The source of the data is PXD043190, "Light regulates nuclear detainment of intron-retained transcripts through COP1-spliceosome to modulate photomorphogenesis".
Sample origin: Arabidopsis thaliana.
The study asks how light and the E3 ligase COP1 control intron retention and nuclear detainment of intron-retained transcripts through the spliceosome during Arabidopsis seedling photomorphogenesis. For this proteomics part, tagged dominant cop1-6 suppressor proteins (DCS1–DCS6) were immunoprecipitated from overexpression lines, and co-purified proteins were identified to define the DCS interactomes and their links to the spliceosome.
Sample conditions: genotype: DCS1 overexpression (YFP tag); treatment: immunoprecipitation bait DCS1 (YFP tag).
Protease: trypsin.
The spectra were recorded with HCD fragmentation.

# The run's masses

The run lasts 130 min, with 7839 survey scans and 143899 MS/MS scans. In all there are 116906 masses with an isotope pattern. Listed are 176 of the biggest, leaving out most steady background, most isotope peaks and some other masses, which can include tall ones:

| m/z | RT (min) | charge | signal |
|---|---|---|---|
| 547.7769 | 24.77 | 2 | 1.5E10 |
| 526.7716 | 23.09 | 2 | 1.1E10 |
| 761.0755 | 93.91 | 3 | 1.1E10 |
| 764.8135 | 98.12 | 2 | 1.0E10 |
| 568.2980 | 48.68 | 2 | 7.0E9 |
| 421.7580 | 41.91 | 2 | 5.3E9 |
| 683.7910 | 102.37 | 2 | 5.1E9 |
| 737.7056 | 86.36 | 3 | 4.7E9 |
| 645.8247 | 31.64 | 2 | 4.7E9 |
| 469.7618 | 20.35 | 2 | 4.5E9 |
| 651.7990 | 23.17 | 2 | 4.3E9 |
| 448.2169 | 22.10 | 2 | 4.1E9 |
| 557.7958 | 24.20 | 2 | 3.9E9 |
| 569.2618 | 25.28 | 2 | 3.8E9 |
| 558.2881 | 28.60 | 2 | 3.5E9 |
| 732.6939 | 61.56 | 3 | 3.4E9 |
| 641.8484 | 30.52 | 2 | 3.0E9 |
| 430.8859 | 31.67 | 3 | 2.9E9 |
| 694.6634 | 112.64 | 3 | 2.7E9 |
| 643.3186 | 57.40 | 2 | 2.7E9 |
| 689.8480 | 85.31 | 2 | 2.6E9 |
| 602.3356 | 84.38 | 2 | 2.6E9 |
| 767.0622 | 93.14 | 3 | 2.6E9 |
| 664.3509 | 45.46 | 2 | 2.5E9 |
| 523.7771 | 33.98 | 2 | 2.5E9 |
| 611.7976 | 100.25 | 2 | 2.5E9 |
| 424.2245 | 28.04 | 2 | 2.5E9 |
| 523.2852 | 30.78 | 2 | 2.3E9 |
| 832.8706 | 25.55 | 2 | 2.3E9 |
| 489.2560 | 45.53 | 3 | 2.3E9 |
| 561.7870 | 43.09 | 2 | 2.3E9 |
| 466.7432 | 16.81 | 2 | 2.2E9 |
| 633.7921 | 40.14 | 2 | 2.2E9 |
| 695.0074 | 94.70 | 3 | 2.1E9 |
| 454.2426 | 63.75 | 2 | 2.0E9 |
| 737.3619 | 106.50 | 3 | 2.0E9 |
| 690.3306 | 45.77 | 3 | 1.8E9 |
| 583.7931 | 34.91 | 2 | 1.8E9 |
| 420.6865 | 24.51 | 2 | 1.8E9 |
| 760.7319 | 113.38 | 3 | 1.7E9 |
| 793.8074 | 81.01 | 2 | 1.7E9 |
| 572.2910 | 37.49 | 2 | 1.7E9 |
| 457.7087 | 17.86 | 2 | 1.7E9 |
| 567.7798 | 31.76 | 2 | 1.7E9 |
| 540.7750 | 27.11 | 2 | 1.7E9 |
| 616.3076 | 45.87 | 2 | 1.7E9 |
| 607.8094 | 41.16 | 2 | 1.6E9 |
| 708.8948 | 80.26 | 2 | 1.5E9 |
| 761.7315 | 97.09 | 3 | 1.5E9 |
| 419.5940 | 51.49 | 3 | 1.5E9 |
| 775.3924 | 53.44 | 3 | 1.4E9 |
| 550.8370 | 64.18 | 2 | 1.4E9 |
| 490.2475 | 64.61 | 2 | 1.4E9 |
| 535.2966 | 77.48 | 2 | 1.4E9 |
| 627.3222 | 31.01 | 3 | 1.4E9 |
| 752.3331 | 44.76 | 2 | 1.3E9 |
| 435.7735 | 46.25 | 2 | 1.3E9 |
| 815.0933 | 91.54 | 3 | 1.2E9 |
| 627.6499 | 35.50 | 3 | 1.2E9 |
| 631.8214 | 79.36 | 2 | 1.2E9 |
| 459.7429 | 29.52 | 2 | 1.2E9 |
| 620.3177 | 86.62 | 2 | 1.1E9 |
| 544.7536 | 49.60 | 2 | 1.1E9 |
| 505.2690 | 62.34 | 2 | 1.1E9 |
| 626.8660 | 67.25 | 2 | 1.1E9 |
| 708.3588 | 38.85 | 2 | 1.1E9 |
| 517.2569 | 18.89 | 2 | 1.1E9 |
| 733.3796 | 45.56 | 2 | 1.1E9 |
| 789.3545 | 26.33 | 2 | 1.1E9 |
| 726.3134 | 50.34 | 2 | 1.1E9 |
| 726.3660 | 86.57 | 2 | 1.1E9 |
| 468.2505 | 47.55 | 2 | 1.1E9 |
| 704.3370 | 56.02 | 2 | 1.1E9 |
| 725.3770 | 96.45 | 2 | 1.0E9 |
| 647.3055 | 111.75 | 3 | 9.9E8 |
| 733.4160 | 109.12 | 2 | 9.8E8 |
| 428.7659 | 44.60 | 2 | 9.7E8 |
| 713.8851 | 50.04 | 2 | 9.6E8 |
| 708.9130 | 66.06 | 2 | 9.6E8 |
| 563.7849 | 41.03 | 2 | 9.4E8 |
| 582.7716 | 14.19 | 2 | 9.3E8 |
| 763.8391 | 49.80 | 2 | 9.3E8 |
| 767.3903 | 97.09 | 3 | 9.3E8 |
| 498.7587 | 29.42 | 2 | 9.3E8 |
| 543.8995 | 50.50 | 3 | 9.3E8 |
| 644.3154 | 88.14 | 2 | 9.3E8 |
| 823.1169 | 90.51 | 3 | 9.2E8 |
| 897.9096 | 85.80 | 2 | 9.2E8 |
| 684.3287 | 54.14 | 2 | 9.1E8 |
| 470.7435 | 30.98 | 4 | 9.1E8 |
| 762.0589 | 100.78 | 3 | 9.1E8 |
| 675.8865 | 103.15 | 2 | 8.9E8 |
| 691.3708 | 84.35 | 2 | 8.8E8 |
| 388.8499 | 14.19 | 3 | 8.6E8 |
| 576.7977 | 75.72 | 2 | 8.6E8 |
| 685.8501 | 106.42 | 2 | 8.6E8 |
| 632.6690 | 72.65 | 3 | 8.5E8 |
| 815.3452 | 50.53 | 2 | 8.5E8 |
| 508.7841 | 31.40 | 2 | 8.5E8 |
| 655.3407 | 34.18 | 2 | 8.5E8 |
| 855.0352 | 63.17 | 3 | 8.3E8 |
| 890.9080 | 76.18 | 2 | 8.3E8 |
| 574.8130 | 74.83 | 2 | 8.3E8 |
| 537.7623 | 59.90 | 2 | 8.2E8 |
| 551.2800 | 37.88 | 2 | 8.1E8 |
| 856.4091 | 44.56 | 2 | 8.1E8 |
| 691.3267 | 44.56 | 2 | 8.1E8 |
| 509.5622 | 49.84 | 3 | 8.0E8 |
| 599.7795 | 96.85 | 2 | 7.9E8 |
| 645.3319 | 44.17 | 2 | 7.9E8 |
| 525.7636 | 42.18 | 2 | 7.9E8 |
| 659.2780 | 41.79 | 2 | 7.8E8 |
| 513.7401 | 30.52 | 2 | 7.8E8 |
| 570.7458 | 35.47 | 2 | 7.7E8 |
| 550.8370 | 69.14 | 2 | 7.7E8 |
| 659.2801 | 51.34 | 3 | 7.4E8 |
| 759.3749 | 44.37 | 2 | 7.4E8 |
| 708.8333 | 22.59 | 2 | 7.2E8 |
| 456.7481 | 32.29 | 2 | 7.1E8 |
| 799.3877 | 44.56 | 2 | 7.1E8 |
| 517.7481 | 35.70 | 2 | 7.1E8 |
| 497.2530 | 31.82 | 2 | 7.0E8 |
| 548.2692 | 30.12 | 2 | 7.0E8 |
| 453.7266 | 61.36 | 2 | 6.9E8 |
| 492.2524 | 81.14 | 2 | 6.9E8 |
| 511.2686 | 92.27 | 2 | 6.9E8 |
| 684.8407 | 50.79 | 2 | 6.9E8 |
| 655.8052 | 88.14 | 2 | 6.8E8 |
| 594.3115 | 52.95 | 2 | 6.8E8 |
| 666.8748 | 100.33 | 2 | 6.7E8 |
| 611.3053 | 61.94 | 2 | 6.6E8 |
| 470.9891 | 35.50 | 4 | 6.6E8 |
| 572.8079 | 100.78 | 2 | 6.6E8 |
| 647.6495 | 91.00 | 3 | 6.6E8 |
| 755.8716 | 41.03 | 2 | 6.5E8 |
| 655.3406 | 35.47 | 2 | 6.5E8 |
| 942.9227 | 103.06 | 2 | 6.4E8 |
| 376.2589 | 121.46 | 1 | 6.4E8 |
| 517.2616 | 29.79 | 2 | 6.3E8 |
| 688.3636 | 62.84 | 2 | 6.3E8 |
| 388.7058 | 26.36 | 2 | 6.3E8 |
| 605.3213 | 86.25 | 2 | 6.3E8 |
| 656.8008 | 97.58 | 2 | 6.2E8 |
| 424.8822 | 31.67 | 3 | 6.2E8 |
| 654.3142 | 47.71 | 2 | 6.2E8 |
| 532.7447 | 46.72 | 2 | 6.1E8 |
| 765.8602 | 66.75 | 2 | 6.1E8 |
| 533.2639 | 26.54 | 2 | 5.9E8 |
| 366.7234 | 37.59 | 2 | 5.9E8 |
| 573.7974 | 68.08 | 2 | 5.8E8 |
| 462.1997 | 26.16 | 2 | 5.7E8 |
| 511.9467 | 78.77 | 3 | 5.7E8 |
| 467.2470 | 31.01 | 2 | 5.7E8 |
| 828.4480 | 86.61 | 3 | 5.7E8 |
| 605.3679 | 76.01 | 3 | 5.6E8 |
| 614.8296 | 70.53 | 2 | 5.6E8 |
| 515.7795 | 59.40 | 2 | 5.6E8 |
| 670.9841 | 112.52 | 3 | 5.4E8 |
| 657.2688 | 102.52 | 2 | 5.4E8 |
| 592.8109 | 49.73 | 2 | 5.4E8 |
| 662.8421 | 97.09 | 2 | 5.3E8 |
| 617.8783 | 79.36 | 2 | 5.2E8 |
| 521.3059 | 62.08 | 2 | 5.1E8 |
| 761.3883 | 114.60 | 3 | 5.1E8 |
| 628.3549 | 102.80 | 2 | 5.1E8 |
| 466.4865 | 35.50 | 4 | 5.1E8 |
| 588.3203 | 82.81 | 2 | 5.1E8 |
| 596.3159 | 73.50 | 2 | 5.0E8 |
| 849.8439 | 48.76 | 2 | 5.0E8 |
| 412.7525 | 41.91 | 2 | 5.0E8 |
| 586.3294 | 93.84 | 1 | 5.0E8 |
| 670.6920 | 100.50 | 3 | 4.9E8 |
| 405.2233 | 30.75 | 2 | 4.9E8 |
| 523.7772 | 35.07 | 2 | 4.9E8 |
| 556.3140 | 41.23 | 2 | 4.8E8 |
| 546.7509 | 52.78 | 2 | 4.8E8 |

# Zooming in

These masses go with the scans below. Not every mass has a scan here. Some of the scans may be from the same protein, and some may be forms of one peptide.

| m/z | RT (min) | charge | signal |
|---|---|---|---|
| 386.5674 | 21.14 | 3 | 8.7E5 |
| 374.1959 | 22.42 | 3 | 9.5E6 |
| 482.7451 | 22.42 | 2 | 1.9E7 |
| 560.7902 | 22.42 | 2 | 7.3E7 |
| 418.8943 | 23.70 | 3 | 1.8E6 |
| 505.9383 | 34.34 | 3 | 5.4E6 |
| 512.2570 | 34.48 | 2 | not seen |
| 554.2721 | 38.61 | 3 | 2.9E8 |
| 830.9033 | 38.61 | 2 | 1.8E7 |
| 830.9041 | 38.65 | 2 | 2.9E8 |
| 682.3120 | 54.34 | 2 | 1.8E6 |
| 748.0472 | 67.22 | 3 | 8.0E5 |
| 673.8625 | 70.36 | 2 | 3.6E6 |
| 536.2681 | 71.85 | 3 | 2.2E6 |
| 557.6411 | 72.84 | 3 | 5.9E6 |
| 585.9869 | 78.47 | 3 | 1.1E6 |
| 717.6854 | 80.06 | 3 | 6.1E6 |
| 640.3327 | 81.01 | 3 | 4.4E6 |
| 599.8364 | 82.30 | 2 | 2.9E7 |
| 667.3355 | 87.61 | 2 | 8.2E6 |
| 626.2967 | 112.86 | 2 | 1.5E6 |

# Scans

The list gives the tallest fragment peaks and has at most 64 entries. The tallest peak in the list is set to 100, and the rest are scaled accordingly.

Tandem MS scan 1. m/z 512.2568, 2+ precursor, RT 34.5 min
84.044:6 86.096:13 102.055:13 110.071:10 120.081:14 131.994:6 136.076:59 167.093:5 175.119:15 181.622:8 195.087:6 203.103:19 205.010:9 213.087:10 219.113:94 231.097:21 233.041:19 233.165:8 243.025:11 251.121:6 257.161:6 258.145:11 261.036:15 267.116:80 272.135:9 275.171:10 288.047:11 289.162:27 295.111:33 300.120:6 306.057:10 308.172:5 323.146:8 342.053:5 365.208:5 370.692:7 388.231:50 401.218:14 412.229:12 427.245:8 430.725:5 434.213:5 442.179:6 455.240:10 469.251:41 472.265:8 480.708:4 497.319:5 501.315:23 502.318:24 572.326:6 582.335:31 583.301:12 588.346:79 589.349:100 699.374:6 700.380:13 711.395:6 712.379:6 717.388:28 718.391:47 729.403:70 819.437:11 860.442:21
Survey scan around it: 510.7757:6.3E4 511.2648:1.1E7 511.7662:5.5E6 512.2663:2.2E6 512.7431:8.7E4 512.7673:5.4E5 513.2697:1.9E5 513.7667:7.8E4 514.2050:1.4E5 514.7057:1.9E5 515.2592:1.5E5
Leading candidate: YMFIGHQK, probability 99%
Ions assigned:
84.044: immonium Q-17
86.096: immonium L/I
110.071: immonium H
120.081: immonium F
136.076: immonium Y
257.161: y2-18
258.145: y2-17
267.116: a2
275.171: y2
295.111: b2
308.172: internal IGH
323.146: internal GHQ
365.208: y6(2+)
412.229: y3
430.725: y7(2+)
442.179: b3
455.240: internal FIGH
469.251: y4
582.335: y5
712.379: y6-17
729.403: y6
860.442: y7

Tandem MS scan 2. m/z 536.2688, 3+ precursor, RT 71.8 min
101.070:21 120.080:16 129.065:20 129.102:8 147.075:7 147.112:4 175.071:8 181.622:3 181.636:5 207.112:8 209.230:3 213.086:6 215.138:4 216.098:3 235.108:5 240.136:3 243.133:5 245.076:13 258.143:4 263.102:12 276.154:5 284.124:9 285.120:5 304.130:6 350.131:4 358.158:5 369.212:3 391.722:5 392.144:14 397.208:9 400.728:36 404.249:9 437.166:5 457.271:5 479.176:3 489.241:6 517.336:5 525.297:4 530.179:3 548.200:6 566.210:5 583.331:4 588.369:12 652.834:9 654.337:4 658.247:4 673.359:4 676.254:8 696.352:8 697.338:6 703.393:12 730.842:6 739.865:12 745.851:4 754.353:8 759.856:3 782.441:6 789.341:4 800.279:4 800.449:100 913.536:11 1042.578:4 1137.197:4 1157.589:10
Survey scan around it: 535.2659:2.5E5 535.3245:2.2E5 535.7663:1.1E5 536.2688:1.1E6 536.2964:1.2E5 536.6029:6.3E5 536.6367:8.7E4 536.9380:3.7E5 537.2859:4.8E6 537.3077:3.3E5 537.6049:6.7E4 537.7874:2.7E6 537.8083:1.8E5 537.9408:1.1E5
Leading candidate: GASSFDELPDALKEK, probability 99%
Ions assigned:
101.070: a2
120.080: immonium F
129.065: b2
129.102: y1-18
147.075: internal SS-28
147.112: y1
175.071: internal SS
207.112: internal SF-28
213.086: internal PD
215.138: internal EL-28
216.098: b3
235.108: internal SF
243.133: internal EL
245.076: internal DE
258.143: y2-18
263.102: internal FD
276.154: y2
284.124: internal PDA
285.120: b4-18
350.131: internal SFD
358.158: internal DEL
391.722: y7-18(2+)
392.144: internal FDE
397.208: internal LPDA
400.728: y7(2+)
404.249: y3
437.166: internal SSFD
457.271: y8(2+)
479.176: internal SFDE
517.336: y4
588.369: y5
652.834: y11(2+)
676.254: b7-18
696.352: y12(2+)
703.393: y6
730.842: b14(2+)
739.865: y13(2+)
782.441: y7-18
789.341: b8-18
800.449: y7
913.536: y8
1042.578: y9
1157.589: y10

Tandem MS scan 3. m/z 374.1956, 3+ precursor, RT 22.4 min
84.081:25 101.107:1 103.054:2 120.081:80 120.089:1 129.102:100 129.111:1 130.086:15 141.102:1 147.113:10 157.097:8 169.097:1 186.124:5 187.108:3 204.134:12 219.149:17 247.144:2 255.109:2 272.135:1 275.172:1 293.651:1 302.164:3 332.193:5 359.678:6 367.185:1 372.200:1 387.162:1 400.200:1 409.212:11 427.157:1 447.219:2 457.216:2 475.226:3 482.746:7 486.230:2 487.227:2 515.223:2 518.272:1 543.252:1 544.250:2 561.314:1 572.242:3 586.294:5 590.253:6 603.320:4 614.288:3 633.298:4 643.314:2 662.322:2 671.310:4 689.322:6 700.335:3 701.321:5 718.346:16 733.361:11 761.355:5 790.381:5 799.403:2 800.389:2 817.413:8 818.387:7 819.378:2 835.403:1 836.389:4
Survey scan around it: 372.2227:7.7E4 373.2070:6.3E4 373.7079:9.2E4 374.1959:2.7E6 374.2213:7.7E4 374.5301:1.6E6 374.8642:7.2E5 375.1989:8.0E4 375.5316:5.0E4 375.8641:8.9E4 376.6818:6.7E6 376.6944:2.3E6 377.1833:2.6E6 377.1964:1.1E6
Leading candidate: GVFVDRDGAGK, probability 99%
Ions assigned:
84.081: immonium K-17
101.107: immonium K
120.081: immonium F
129.102: a2
130.086: y1-17
147.113: y1
157.097: b2
186.124: y2-18
187.108: y2-17
204.134: y2
219.149: internal VF-28
247.144: internal VF
272.135: internal DR
275.172: y3
293.651: y6-17(2+)
302.164: y6(2+)
332.193: y4
359.678: y7(2+)
387.162: internal DRD
409.212: y8(2+)
447.219: y5
482.746: y9(2+)
486.230: internal VDRD
518.272: internal FVDR
586.294: y6-17
603.320: y6
700.335: y7-18
701.321: y7-17
718.346: y7
799.403: y8-18
800.389: y8-17
817.413: y8

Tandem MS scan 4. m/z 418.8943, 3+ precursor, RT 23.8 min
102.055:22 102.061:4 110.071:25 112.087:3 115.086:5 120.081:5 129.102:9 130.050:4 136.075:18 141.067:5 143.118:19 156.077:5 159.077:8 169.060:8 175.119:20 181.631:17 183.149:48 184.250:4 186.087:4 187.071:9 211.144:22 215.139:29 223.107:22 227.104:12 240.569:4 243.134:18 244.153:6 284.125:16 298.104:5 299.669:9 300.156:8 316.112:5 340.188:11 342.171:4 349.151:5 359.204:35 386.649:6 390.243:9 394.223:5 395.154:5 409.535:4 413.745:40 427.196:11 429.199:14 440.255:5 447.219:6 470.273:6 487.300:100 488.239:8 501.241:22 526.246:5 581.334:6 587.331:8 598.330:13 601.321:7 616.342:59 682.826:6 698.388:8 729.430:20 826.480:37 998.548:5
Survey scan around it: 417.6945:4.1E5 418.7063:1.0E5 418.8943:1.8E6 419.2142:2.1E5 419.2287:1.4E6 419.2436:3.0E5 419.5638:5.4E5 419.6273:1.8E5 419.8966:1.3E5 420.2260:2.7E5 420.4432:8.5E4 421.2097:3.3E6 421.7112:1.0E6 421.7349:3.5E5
Leading candidate: IEGEPIEPSRK, probability 99%
Ions assigned:
102.055: immonium E
112.087: immonium R-17
129.102: y1-18
159.077: internal EG-28
169.060: internal EG-18
183.149: internal PI-28
187.071: internal EG
211.144: internal PI
215.139: a2
227.104: internal EP
243.134: b2
244.153: y4(2+)
284.125: internal GEP
298.104: internal EGE-18
299.669: y5-18(2+)
300.156: b3
316.112: internal EGE
340.188: internal EPI
390.243: y3
413.745: y7(2+)
429.199: b4
470.273: y4-17
487.300: y4
598.330: y5-18
616.342: y5
729.430: y6
826.480: y7

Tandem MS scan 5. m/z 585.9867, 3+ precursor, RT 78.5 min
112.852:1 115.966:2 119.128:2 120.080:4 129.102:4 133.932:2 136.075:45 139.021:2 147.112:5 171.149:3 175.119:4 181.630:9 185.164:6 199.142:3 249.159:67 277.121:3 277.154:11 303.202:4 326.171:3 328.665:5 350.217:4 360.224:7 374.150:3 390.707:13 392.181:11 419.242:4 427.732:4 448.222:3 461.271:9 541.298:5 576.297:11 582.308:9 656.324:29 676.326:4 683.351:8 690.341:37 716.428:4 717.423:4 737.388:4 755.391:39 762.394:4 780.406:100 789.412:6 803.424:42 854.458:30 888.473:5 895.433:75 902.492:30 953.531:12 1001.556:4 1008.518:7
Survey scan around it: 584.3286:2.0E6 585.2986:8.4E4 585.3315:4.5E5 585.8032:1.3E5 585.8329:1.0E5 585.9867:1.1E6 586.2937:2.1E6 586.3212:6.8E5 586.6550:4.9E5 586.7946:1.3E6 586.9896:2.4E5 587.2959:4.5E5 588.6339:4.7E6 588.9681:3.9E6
Leading candidate: KDSPLDVVVINDTGGVK, probability 99%
Ions assigned:
129.102: y1-18
147.112: y1
303.202: y3
326.171: internal PLD
328.665: b6(2+)
360.224: y4
427.732: b8(2+)
461.271: y5
541.298: b5
576.297: y6
656.324: b6
690.341: y7
737.388: b7-18
755.391: b7
803.424: y8
854.458: b8
902.492: y9
953.531: b9
1001.556: y10
Likely co-fragmented peptide: YIDPTYMIR, charge 2, m/z 586.29; its peaks: y1 175.119, b2 277.154, b3 392.181, y3 419.242, y4 582.308, y5 683.351, y6 780.406, y7 895.433, y8 1008.518

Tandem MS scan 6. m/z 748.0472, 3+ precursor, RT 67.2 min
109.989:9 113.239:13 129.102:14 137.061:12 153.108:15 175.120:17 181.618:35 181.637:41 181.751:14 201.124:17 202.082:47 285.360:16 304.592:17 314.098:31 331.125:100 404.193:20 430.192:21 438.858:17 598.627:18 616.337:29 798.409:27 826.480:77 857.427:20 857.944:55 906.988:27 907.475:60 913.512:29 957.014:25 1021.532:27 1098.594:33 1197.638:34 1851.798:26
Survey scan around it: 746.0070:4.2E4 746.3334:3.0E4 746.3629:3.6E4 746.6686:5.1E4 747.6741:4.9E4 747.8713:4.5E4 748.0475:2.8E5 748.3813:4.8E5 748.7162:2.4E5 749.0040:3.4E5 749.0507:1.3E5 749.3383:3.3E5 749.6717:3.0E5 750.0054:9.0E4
Leading candidate: SNEVVTDGDKVNASPLLVNDR, probability 99%
Ions assigned:
137.061: y2-17(2+)
175.120: y1
201.124: internal VT
202.082: b2
314.098: b3-17
331.125: b3
404.193: y3
430.192: b4
616.337: y5
798.409: y15-17(2+)
826.480: y7
857.427: y16(2+)
906.988: y17(2+)
913.512: y8
1098.594: y10
1197.638: y11

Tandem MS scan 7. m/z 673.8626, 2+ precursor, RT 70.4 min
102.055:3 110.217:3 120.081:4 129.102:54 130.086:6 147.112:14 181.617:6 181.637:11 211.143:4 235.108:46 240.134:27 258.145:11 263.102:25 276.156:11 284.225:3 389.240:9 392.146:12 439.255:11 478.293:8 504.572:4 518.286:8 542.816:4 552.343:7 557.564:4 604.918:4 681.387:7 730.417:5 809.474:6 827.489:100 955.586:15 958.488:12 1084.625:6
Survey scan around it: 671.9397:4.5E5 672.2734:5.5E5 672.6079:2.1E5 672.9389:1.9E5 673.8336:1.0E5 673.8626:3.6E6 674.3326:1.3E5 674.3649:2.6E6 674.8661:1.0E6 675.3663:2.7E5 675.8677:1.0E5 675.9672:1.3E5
Leading candidate: DFEKPLVELEK, probability 99%
Ions assigned:
102.055: immonium E
120.081: immonium F
129.102: y1-18
130.086: y1-17
147.112: y1
211.143: internal PL
235.108: a2
258.145: y2-18
263.102: b2
276.156: y2
389.240: y3
392.146: b3
439.255: internal PLVE
478.293: y8(2+)
518.286: y4
542.816: y9(2+)
552.343: internal PLVEL
809.474: y7-18
827.489: y7
955.586: y8
958.488: b8
1084.625: y9

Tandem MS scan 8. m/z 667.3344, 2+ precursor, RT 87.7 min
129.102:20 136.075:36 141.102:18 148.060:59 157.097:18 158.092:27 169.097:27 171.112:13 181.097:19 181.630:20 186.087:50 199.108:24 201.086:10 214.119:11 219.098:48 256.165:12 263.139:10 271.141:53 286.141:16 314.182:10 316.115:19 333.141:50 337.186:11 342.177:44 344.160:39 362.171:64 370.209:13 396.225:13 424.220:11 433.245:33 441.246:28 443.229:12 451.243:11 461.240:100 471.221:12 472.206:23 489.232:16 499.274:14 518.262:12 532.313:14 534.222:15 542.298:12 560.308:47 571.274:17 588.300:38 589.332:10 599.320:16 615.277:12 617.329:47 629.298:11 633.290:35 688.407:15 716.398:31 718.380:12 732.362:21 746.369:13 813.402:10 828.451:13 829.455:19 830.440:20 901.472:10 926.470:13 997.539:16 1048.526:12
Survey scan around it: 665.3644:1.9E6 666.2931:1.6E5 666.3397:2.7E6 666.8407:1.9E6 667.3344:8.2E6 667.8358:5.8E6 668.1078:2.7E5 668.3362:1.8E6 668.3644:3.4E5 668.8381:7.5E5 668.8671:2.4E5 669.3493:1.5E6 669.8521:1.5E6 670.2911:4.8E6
Leading candidate: GDIPTYVVGVNAE, probability 99%
Ions assigned:
136.075: immonium Y
148.060: y1
201.086: y2-18
219.098: y2
256.165: internal VVG
271.141: internal GVN
286.141: b3
316.115: y3-17
333.141: y3
342.177: internal GVNA
344.160: internal PTY-18
362.171: internal PTY
370.209: internal VGVN
461.240: internal PTYV
471.221: y5-18
472.206: y5-17
489.232: y5
560.308: internal PTYVV
571.274: y6-17
588.300: y6
617.329: internal PTYVVG
629.298: b6-18
718.380: a7
746.369: b7
1048.526: y10

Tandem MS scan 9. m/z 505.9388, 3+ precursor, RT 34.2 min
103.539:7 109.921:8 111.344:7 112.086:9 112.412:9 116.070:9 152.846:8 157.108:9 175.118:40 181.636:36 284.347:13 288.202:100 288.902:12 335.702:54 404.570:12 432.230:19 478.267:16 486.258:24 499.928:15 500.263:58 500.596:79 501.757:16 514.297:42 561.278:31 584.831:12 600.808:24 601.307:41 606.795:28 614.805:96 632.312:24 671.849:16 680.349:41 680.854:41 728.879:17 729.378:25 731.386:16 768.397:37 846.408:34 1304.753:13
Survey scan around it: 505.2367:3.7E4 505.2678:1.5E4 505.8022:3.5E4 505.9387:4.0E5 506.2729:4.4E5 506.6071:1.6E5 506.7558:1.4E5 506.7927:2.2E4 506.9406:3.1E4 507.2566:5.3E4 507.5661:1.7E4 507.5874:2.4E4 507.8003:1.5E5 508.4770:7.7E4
Leading candidate: RFQEAVDRPEIR, probability 99%
Ions assigned:
112.086: immonium R-17
157.108: y1-18
175.118: y1
288.202: y2
335.702: y5(2+)
432.230: b3
478.267: y8(2+)
499.928: precursor-18(3+)
500.263: precursor-17(3+)
500.596: precursor-17(3+) isotope
501.757: b8(2+)
514.297: y4
561.278: b4
614.805: b10(2+)
632.312: b5
680.349: y11(2+)
680.854: y11(2+) isotope
731.386: b6
768.397: y6-17
846.408: b7

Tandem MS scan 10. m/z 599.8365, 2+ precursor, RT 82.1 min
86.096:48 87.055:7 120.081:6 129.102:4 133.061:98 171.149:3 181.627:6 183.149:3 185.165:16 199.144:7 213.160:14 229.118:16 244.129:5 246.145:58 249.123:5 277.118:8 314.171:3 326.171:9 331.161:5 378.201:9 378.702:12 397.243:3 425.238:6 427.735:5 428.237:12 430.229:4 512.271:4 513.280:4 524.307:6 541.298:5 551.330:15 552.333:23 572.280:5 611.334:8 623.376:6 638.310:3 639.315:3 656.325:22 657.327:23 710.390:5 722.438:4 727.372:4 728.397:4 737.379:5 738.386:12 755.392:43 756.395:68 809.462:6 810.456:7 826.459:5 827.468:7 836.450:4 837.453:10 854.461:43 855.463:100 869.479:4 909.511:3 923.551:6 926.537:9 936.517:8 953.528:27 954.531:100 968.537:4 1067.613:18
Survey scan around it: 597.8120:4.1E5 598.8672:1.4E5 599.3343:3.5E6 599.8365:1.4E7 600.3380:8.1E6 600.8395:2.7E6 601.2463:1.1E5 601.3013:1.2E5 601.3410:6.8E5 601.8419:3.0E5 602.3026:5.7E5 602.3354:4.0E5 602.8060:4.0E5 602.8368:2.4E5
Compared with scan 5, the neutral mass is about 557.28 Da lighter. Shared peaks include that scan's b5, b6, b7, b8, b8(2+) and b9. Shifted by that mass: that scan's y7 to 133.061 (y1 here), y8 to 246.145 (y2 here).
Leading candidate: KDSPLDVVVIN, probability 99%
Ions assigned:
86.096: immonium L/I
87.055: immonium N
133.061: y1
171.149: internal VV-28
185.165: internal VI-28
199.144: internal VV
213.160: internal VI
229.118: y2-17
244.129: b2
246.145: y2
314.171: internal DVV
326.171: internal PLD
331.161: b3
378.201: b7(2+)
425.238: internal PLDV
427.735: b8(2+)
524.307: internal PLDVV
541.298: b5
623.376: internal PLDVVV
638.310: b6-18
656.325: b6
737.379: b7-18
755.392: b7
836.450: b8-18
854.461: b8
953.528: b9

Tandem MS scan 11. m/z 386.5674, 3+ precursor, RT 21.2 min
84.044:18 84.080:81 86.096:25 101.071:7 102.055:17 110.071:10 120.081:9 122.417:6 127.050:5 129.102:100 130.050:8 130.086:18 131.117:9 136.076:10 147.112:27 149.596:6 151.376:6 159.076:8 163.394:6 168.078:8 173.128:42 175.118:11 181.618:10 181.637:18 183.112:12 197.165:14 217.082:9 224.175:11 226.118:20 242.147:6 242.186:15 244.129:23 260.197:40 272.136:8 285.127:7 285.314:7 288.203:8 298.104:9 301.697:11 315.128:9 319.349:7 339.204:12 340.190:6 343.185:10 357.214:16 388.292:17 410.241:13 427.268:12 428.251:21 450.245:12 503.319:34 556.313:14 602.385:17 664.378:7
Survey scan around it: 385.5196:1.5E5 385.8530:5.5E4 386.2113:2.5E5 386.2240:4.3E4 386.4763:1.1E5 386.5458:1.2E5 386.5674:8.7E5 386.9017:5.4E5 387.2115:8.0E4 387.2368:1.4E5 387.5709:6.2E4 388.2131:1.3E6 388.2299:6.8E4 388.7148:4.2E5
Leading candidate: KLQGEVDKLK, probability 99%
Ions assigned:
84.044: immonium E-18
84.080: immonium K-17
86.096: immonium L/I
101.071: immonium Q
102.055: immonium E
129.102: y1-18
130.086: y1-17
147.112: y1
224.175: b2-18
242.186: b2
260.197: y2
301.697: y5(2+)
315.128: internal QGE
357.214: y6-18(2+)
388.292: y3
410.241: b4-17
427.268: b4
450.245: y8-17(2+)
503.319: y4
556.313: b5
602.385: y5

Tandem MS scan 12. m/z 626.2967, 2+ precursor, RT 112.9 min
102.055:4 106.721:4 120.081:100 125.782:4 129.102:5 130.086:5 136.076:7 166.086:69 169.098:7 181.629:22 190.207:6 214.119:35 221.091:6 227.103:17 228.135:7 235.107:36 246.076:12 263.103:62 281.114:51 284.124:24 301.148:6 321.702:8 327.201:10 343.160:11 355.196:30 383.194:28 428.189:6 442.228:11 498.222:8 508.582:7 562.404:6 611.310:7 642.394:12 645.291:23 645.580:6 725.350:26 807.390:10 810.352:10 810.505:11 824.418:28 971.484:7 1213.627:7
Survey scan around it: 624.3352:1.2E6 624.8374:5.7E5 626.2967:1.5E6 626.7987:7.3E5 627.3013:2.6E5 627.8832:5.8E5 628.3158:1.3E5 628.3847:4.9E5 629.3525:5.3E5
Leading candidate: VNLDPEGVFDF, probability 99%
Ions assigned:
102.055: immonium E
120.081: immonium F
166.086: y1
214.119: b2
227.103: internal PE
228.135: internal NL
263.103: y2-18
281.114: y2
284.124: internal PEG
327.201: b3
343.160: internal NLD
383.194: internal PEGV
428.189: y3
442.228: b4
645.291: internal PEGVFD
725.350: b7
807.390: b8-17
810.352: y7
824.418: b8
971.484: b9

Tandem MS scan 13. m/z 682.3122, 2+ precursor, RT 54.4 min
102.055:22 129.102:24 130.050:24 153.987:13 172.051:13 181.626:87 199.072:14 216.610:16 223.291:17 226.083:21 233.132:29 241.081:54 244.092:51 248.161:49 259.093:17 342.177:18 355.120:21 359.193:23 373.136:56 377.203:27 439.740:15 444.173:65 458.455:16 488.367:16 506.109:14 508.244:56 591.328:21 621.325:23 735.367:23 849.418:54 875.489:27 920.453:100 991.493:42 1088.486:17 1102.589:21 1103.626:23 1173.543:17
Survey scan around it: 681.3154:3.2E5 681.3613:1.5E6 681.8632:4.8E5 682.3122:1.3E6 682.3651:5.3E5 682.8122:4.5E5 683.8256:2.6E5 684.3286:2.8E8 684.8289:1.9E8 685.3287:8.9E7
Leading candidate: [Acetyl]-SENAANNIMETK, probability 99%
Ions assigned:
102.055: a1
129.102: y1-18
130.050: b1
226.083: internal EN-18
241.081: b2-18
244.092: internal EN
248.161: y2
259.093: b2
342.177: internal NNI
355.120: b3-18
359.193: y3-18
373.136: b3
377.203: y3
444.173: b4
508.244: y4
621.325: y5
735.367: y6
849.418: y7
920.453: y8
991.493: y9

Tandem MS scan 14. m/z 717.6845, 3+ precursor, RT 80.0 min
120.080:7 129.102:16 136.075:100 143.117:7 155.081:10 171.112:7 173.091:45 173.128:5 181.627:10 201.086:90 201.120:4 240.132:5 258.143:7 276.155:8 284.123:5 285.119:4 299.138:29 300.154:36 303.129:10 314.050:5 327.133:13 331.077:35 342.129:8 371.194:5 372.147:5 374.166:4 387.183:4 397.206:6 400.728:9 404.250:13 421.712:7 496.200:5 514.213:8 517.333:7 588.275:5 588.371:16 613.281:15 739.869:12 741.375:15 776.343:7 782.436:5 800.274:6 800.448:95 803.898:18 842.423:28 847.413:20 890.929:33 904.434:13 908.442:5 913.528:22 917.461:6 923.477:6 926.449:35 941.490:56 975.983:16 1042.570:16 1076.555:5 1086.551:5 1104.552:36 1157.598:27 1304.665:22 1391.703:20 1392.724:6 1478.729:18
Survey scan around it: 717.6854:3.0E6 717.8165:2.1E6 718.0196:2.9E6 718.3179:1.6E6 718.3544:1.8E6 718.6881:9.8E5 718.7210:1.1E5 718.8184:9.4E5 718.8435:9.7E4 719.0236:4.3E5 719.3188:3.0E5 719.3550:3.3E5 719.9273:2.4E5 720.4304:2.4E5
Relative to scan 2, the neutral mass is about 544.25 Da heavier. The peaks in common include that scan's y4, y5, y7, y7(2+), y8, y9, y10 and y13(2+).
Leading candidate: AEVASSGASSFDELPDALKEK, probability 99%
Ions assigned:
120.080: immonium F
129.102: y1-18
143.117: internal VA-28
171.112: internal VA
173.091: a2
201.086: b2
258.143: y2-18
276.155: y2
284.123: internal PDA
300.154: b3
303.129: internal ASSG
371.194: b4
387.183: internal EVAS
397.206: internal LPDA
400.728: y7(2+)
404.250: y3
517.333: y4
588.371: y5
739.869: y13(2+)
782.436: y7-18
800.448: y7
803.898: y15(2+)
847.413: y16(2+)
890.929: y17(2+)
913.528: y8
926.449: y18(2+)
975.983: y19(2+)
1042.570: y9
1157.598: y10
1304.665: y11
1391.703: y12
1478.729: y13

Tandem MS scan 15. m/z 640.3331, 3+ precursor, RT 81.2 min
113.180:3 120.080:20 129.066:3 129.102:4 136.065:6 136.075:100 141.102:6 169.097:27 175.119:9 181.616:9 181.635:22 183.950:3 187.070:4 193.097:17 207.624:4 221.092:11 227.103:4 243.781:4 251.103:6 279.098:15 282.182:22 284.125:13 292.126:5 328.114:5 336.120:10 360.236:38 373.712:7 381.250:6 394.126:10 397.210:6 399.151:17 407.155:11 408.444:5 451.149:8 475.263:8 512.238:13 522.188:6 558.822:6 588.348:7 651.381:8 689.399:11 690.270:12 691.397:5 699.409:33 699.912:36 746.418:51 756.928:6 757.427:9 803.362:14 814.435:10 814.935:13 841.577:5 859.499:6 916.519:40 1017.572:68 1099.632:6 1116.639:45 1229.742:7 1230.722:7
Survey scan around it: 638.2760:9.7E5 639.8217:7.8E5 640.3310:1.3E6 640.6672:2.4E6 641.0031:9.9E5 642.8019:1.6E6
Leading candidate: AGYDDPAIVTGIGTIDGKR, probability 99%
Ions assigned:
129.066: b2
136.075: immonium Y
141.102: internal PA-28
169.097: internal PA
175.119: y1
193.097: internal GY-28
221.092: internal GY
251.103: internal YD-28
279.098: internal YD
282.182: internal PAI
284.125: internal DPA
292.126: b3
328.114: internal DDP
336.120: internal GYD
360.236: y3
373.712: y7(2+)
381.250: internal PAIV
394.126: internal YDD
397.210: internal DPAI
399.151: internal DDPA
407.155: b4
451.149: internal GYDD
475.263: y4
522.188: b5
558.822: y11(2+)
588.348: y5
689.399: y6
690.270: b7
699.409: y14(2+)
699.912: y14(2+) isotope
746.418: y7
756.928: y15(2+)
757.427: y15(2+) isotope
803.362: b8
814.435: y16(2+)
814.935: y16(2+) isotope
859.499: y8
916.519: y9
1017.572: y10
1116.639: y11

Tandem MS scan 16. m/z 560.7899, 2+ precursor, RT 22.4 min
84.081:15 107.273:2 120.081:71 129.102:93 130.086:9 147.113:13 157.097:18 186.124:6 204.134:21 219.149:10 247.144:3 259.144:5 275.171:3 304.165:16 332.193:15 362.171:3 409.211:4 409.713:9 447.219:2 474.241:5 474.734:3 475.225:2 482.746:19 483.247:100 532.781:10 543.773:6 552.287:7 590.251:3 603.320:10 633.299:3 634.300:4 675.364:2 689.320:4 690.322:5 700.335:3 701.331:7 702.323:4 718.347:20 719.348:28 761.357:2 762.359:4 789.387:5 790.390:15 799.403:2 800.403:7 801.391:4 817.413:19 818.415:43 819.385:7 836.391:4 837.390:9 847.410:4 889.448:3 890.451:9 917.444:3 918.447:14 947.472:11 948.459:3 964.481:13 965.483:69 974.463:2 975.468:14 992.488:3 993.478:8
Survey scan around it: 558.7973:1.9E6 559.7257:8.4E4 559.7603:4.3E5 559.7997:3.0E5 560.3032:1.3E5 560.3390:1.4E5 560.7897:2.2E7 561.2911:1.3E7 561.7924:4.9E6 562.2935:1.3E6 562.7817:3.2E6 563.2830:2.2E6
The same neutral mass as scan 3, in a different charge state and at about the same time. Recurring here: scan 3's y3, y4, y5, y6, y7, y8, y8(2+) and y9(2+).
Leading candidate: GVFVDRDGAGK, probability 99%
Ions assigned:
84.081: immonium K-17
120.081: immonium F
129.102: a2
130.086: y1-17
147.113: y1
157.097: b2
186.124: y2-18
204.134: y2
219.149: internal VF-28
247.144: internal VF
275.171: y3
304.165: b3
332.193: y4
362.171: internal FVD
409.211: y8(2+)
447.219: y5
482.746: y9(2+)
603.320: y6
700.335: y7-18
718.347: y7
789.387: b7
799.403: y8-18
817.413: y8
889.448: a9
917.444: b9
964.481: y9
974.463: b10

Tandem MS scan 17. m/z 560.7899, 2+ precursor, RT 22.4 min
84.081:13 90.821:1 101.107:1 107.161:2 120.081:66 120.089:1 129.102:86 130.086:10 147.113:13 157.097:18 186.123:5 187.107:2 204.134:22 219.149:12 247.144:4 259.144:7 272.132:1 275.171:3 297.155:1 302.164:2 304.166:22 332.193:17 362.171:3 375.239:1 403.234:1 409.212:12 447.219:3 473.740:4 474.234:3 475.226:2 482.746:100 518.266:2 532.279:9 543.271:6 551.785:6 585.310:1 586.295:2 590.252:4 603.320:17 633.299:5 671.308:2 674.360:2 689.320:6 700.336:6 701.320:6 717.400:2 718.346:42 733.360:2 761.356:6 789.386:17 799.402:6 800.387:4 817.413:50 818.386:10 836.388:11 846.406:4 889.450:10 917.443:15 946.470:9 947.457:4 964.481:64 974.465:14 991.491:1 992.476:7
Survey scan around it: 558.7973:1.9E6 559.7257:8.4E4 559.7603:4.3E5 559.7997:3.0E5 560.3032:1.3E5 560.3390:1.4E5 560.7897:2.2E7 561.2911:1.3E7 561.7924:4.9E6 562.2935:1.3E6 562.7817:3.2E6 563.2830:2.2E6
The same precursor as scan 16 and at about the same time. Shared peaks include scan 16's y4, y5, y6, y7, y8, y8(2+), y9 and y9(2+).
Leading candidate: GVFVDRDGAGK, probability 99%
Ions assigned:
84.081: immonium K-17
101.107: immonium K
120.081: immonium F
129.102: a2
130.086: y1-17
147.113: y1
157.097: b2
186.123: y2-18
187.107: y2-17
204.134: y2
219.149: internal VF-28
247.144: internal VF
275.171: y3
302.164: y6(2+)
304.166: b3
332.193: y4
362.171: internal FVD
375.239: a4
403.234: b4
409.212: y8(2+)
447.219: y5
473.740: y9-18(2+)
474.234: y9-17(2+)
482.746: y9(2+)
532.279: y10(2+)
551.785: precursor-18(2+)
585.310: y6-18
586.295: y6-17
603.320: y6
674.360: b6
700.336: y7-18
701.320: y7-17
718.346: y7
789.386: b7
799.402: y8-18
800.387: y8-17
817.413: y8
846.406: b8
889.450: a9
917.443: b9
946.470: y9-18
947.457: y9-17
964.481: y9
974.465: b10

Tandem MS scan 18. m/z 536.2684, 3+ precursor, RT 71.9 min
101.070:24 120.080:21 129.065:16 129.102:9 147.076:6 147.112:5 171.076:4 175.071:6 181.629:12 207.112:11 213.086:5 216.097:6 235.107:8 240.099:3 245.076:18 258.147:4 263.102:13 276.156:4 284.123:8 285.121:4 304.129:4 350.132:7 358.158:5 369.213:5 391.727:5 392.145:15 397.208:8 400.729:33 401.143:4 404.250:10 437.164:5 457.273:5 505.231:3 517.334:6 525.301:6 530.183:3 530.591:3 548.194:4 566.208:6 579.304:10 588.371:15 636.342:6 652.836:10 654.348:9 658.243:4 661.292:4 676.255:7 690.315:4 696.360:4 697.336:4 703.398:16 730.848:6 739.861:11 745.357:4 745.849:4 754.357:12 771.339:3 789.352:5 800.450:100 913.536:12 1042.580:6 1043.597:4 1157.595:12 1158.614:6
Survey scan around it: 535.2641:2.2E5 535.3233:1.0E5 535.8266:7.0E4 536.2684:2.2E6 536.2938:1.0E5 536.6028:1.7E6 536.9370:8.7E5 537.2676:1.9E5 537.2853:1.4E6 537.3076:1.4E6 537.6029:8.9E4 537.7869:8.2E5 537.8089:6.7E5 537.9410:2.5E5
The same precursor as scan 2 and at about the same time. The peaks in common include that scan's y7, y7(2+), y8, y8(2+), y9, y10, y11(2+) and y12(2+).
Leading candidate: GASSFDELPDALKEK, probability 99%
Ions assigned:
101.070: a2
120.080: immonium F
129.065: b2
129.102: y1-18
147.076: internal SS-28
147.112: y1
175.071: internal SS
207.112: internal SF-28
213.086: internal PD
216.097: b3
235.107: internal SF
245.076: internal DE
258.147: y2-18
263.102: internal FD
276.156: y2
284.123: internal PDA
285.121: b4-18
350.132: internal SFD
358.158: internal DEL
391.727: y7-18(2+)
392.145: internal FDE
397.208: internal LPDA
400.729: y7(2+)
404.250: y3
437.164: internal SSFD
457.273: y8(2+)
505.231: internal FDEL
517.334: y4
525.301: internal PDALK
530.591: precursor-17(3+)
579.304: y10(2+)
588.371: y5
652.836: y11(2+)
654.348: internal PDALKE
676.255: b7-18
696.360: y12(2+)
703.398: y6
730.848: b14(2+)
800.450: y7
913.536: y8
1042.580: y9
1157.595: y10

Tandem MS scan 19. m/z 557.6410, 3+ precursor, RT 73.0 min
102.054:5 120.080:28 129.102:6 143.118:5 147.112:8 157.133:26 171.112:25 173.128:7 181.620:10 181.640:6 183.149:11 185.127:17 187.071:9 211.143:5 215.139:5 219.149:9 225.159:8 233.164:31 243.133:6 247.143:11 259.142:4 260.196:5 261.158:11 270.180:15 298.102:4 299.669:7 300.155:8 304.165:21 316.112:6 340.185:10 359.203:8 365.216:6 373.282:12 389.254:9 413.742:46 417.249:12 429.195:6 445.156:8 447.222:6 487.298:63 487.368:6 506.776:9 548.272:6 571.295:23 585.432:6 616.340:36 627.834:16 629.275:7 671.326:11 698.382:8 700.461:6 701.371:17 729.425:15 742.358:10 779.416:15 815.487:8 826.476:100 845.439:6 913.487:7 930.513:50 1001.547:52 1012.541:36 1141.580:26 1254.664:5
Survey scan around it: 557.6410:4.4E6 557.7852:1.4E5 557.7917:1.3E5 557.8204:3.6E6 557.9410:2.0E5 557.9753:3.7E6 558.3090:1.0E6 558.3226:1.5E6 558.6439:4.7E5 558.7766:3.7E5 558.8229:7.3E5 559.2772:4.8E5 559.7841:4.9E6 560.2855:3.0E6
Relative to scan 4, this peptide measures about 416.24 Da heavier. The peaks in common include scan 4's y4, y5, y6, y7 and y7(2+). Moved by the same mass: that scan's b4 to 845.439 (b8 here).
Leading candidate: IGVFIEGEPIEPSRK, probability 99%
Ions assigned:
102.054: immonium E
120.080: immonium F
129.102: y1-18
143.118: a2
147.112: y1
171.112: b2
183.149: internal PI-28
187.071: internal EG
211.143: internal PI
215.139: internal IE-28
219.149: internal VF-28
233.164: internal FI-28
243.133: internal IE
247.143: internal VF
261.158: internal FI
270.180: b3
298.102: internal EGE-18
299.669: y5-18(2+)
304.165: internal GVF
316.112: internal EGE
340.185: internal EPI
365.216: y6(2+)
389.254: a4
413.742: y7(2+)
417.249: b4
429.195: internal IEGE
447.222: internal FIEG
487.298: y4
506.776: y9(2+)
571.295: y10(2+)
616.340: y5
627.834: y11(2+)
698.382: b7-18
701.371: y12(2+)
729.425: y6
779.416: y14(2+)
826.476: y7
845.439: b8
1012.541: y9
1141.580: y10
1254.664: y11
Likely co-fragmented peptide: IADDDVILIK, charge 2, m/z 557.82; its peaks: b2 185.127, y2 260.196, b3 300.155, y3 373.282, y5 585.432, b6 629.275, y6 700.461, b7 742.358, y7 815.487, y8 930.513, y9 1001.547

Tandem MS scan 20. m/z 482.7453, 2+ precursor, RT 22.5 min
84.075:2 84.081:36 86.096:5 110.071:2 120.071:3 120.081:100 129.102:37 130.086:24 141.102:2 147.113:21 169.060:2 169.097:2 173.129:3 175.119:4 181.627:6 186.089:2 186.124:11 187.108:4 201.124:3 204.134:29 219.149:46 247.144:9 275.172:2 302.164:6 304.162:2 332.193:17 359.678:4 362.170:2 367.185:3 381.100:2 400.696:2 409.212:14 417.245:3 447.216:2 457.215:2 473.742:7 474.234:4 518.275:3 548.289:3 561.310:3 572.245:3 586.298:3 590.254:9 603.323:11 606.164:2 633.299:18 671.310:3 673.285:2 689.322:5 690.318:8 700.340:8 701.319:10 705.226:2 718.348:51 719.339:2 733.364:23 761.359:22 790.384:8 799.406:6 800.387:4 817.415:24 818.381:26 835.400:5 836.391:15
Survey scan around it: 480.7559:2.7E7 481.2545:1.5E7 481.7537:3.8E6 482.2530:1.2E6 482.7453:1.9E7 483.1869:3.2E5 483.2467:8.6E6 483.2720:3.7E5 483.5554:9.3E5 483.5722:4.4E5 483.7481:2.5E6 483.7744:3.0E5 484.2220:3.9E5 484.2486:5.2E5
Against scan 3, this peptide measures about 156.09 Da lighter. The two peak together, so the shorter may have broken off the longer in the ion source. Shared peaks include that scan's y4, y5, y6, y6(2+), y7, y7(2+), y8 and y8(2+).
Leading candidate: FVDRDGAGK, probability 99%
Ions assigned:
84.081: immonium K-17
120.081: immonium F
129.102: y1-18
130.086: y1-17
147.113: y1
186.089: internal GAG
186.124: y2-18
187.108: y2-17
204.134: y2
219.149: a2
247.144: b2
275.172: y3
302.164: y6(2+)
332.193: y4
359.678: y7(2+)
362.170: b3
400.696: y8-17(2+)
409.212: y8(2+)
447.216: y5
473.742: precursor-18(2+)
474.234: precursor-17(2+)
518.275: b4
586.298: y6-17
603.323: y6
633.299: b5
690.318: b6
700.340: y7-18
701.319: y7-17
718.348: y7
733.364: a7
761.359: b7
790.384: a8
799.406: y8-18
800.387: y8-17
817.415: y8
818.381: b8

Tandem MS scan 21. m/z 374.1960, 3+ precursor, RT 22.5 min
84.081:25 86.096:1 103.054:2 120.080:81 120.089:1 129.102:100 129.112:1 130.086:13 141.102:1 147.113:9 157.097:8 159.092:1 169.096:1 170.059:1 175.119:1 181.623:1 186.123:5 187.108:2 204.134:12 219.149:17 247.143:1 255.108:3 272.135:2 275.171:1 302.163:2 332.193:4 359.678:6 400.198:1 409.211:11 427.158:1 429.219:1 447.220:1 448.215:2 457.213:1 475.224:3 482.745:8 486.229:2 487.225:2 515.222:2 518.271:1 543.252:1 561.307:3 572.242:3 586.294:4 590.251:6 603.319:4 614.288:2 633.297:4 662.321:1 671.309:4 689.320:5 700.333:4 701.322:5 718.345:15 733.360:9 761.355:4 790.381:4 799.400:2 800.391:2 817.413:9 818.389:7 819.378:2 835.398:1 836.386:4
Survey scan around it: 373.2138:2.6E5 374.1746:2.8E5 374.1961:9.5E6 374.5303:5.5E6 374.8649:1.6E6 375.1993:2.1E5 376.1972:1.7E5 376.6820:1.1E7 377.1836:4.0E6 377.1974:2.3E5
Same neutral mass as scan 16, at another charge and at about the same time. Shared peaks include scan 16's y3, y4, y5, y6, y7, y8, y8(2+) and y9(2+).
Leading candidate: GVFVDRDGAGK, probability 99%
Ions assigned:
84.081: immonium K-17
120.080: immonium F
129.102: a2
130.086: y1-17
147.113: y1
157.097: b2
186.123: y2-18
187.108: y2-17
204.134: y2
219.149: internal VF-28
247.143: internal VF
272.135: internal DR
275.171: y3
302.163: y6(2+)
332.193: y4
359.678: y7(2+)
409.211: y8(2+)
447.220: y5
482.745: y9(2+)
486.229: internal VDRD
518.271: internal FVDR
586.294: y6-17
603.319: y6
700.333: y7-18
701.322: y7-17
718.345: y7
799.400: y8-18
800.391: y8-17
817.413: y8

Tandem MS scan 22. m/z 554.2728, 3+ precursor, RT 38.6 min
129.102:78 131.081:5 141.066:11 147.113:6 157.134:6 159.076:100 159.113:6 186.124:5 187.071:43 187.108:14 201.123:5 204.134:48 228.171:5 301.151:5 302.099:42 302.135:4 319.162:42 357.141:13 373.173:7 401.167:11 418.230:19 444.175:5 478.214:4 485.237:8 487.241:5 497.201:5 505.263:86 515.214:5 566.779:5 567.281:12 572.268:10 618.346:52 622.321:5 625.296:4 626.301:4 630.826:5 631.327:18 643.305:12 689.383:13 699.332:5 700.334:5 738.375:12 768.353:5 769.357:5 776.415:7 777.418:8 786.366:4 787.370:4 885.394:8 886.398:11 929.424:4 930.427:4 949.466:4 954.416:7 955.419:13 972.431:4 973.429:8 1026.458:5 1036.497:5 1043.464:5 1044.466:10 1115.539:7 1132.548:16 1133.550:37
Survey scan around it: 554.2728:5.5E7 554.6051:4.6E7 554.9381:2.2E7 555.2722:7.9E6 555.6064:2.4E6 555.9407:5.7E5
Leading candidate: DADVKPSGDSALSVDGK, probability 99%
Ions assigned:
129.102: y1-18
147.113: y1
159.076: a2
186.124: y2-18
187.071: b2
187.108: y2-17
201.123: internal LS
204.134: y2
228.171: internal VK
301.151: y3-18
302.099: b3
302.135: y3-17
319.162: y3
357.141: internal PSGD
373.173: a4
401.167: b4
418.230: y4
444.175: internal PSGDS
505.263: y5
515.214: internal PSGDSA
566.779: y12(2+)
618.346: y6
630.826: y13(2+)
689.383: y7
776.415: y8
885.394: b9
954.416: b10-18
972.431: b10
1043.464: b11
1132.548: y12

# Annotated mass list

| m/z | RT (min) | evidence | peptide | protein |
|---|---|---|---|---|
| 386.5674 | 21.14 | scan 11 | KLQGEVDKLK | CAC3 |
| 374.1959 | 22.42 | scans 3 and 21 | GVFVDRDGAGK | GAPA2 |
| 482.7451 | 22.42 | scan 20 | FVDRDGAGK | GAPA2 |
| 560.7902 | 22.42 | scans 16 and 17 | GVFVDRDGAGK | GAPA2 |
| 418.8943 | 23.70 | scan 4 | IEGEPIEPSRK | CAC3 |
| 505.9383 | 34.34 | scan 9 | RFQEAVDRPEIR | CAC3 |
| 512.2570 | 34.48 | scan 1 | YMFIGHQK | CAC3 |
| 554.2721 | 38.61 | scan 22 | DADVKPSGDSALSVDGK | GAPA2 |
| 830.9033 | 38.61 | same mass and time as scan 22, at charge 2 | DADVKPSGDSALSVDGK | GAPA2 |
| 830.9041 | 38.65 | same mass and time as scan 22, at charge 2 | DADVKPSGDSALSVDGK | GAPA2 |
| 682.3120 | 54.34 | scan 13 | [Acetyl]-SENAANNIMETK | PRS4 |
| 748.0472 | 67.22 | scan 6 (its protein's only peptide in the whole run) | SNEVVTDGDKVNASPLLVNDR | CDS1 (rests on one peptide) |
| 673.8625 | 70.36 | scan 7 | DFEKPLVELEK | CAC3 |
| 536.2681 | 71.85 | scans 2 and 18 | GASSFDELPDALKEK | CAC3 |
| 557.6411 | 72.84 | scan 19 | IGVFIEGEPIEPSRK | CAC3 |
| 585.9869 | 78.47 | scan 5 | KDSPLDVVVINDTGGVK | GAPA2 |
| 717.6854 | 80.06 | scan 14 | AEVASSGASSFDELPDALKEK | CAC3 |
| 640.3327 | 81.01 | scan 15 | AGYDDPAIVTGIGTIDGKR | CAC3 |
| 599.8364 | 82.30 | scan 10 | KDSPLDVVVIN | GAPA2 |
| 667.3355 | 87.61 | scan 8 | GDIPTYVVGVNAE | GAPA2 |
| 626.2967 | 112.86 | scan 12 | VNLDPEGVFDF | P23-1 |

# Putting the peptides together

- Scans 1, 2, 4, 7, 9, 11, 14, 15, 18 and 19: 9 peptides of Acetyl-coenzyme A carboxylase carboxyl transferase subunit alpha, chloroplastic (CAC3, Q9LD43). These scans cover residues 99-109, 183-209, 405-419, 434-443, 565-576 and 584-604 of its 769 residues.
- Scans 3, 5, 8, 10, 16, 17, 20, 21 and 22: 6 peptides of Glyceraldehyde-3-phosphate dehydrogenase GAPA2, chloroplastic (GAPA2, Q9LPW0). These scans cover residues 87-103, 119-135, 163-173 and 190-202 of its 399 residues.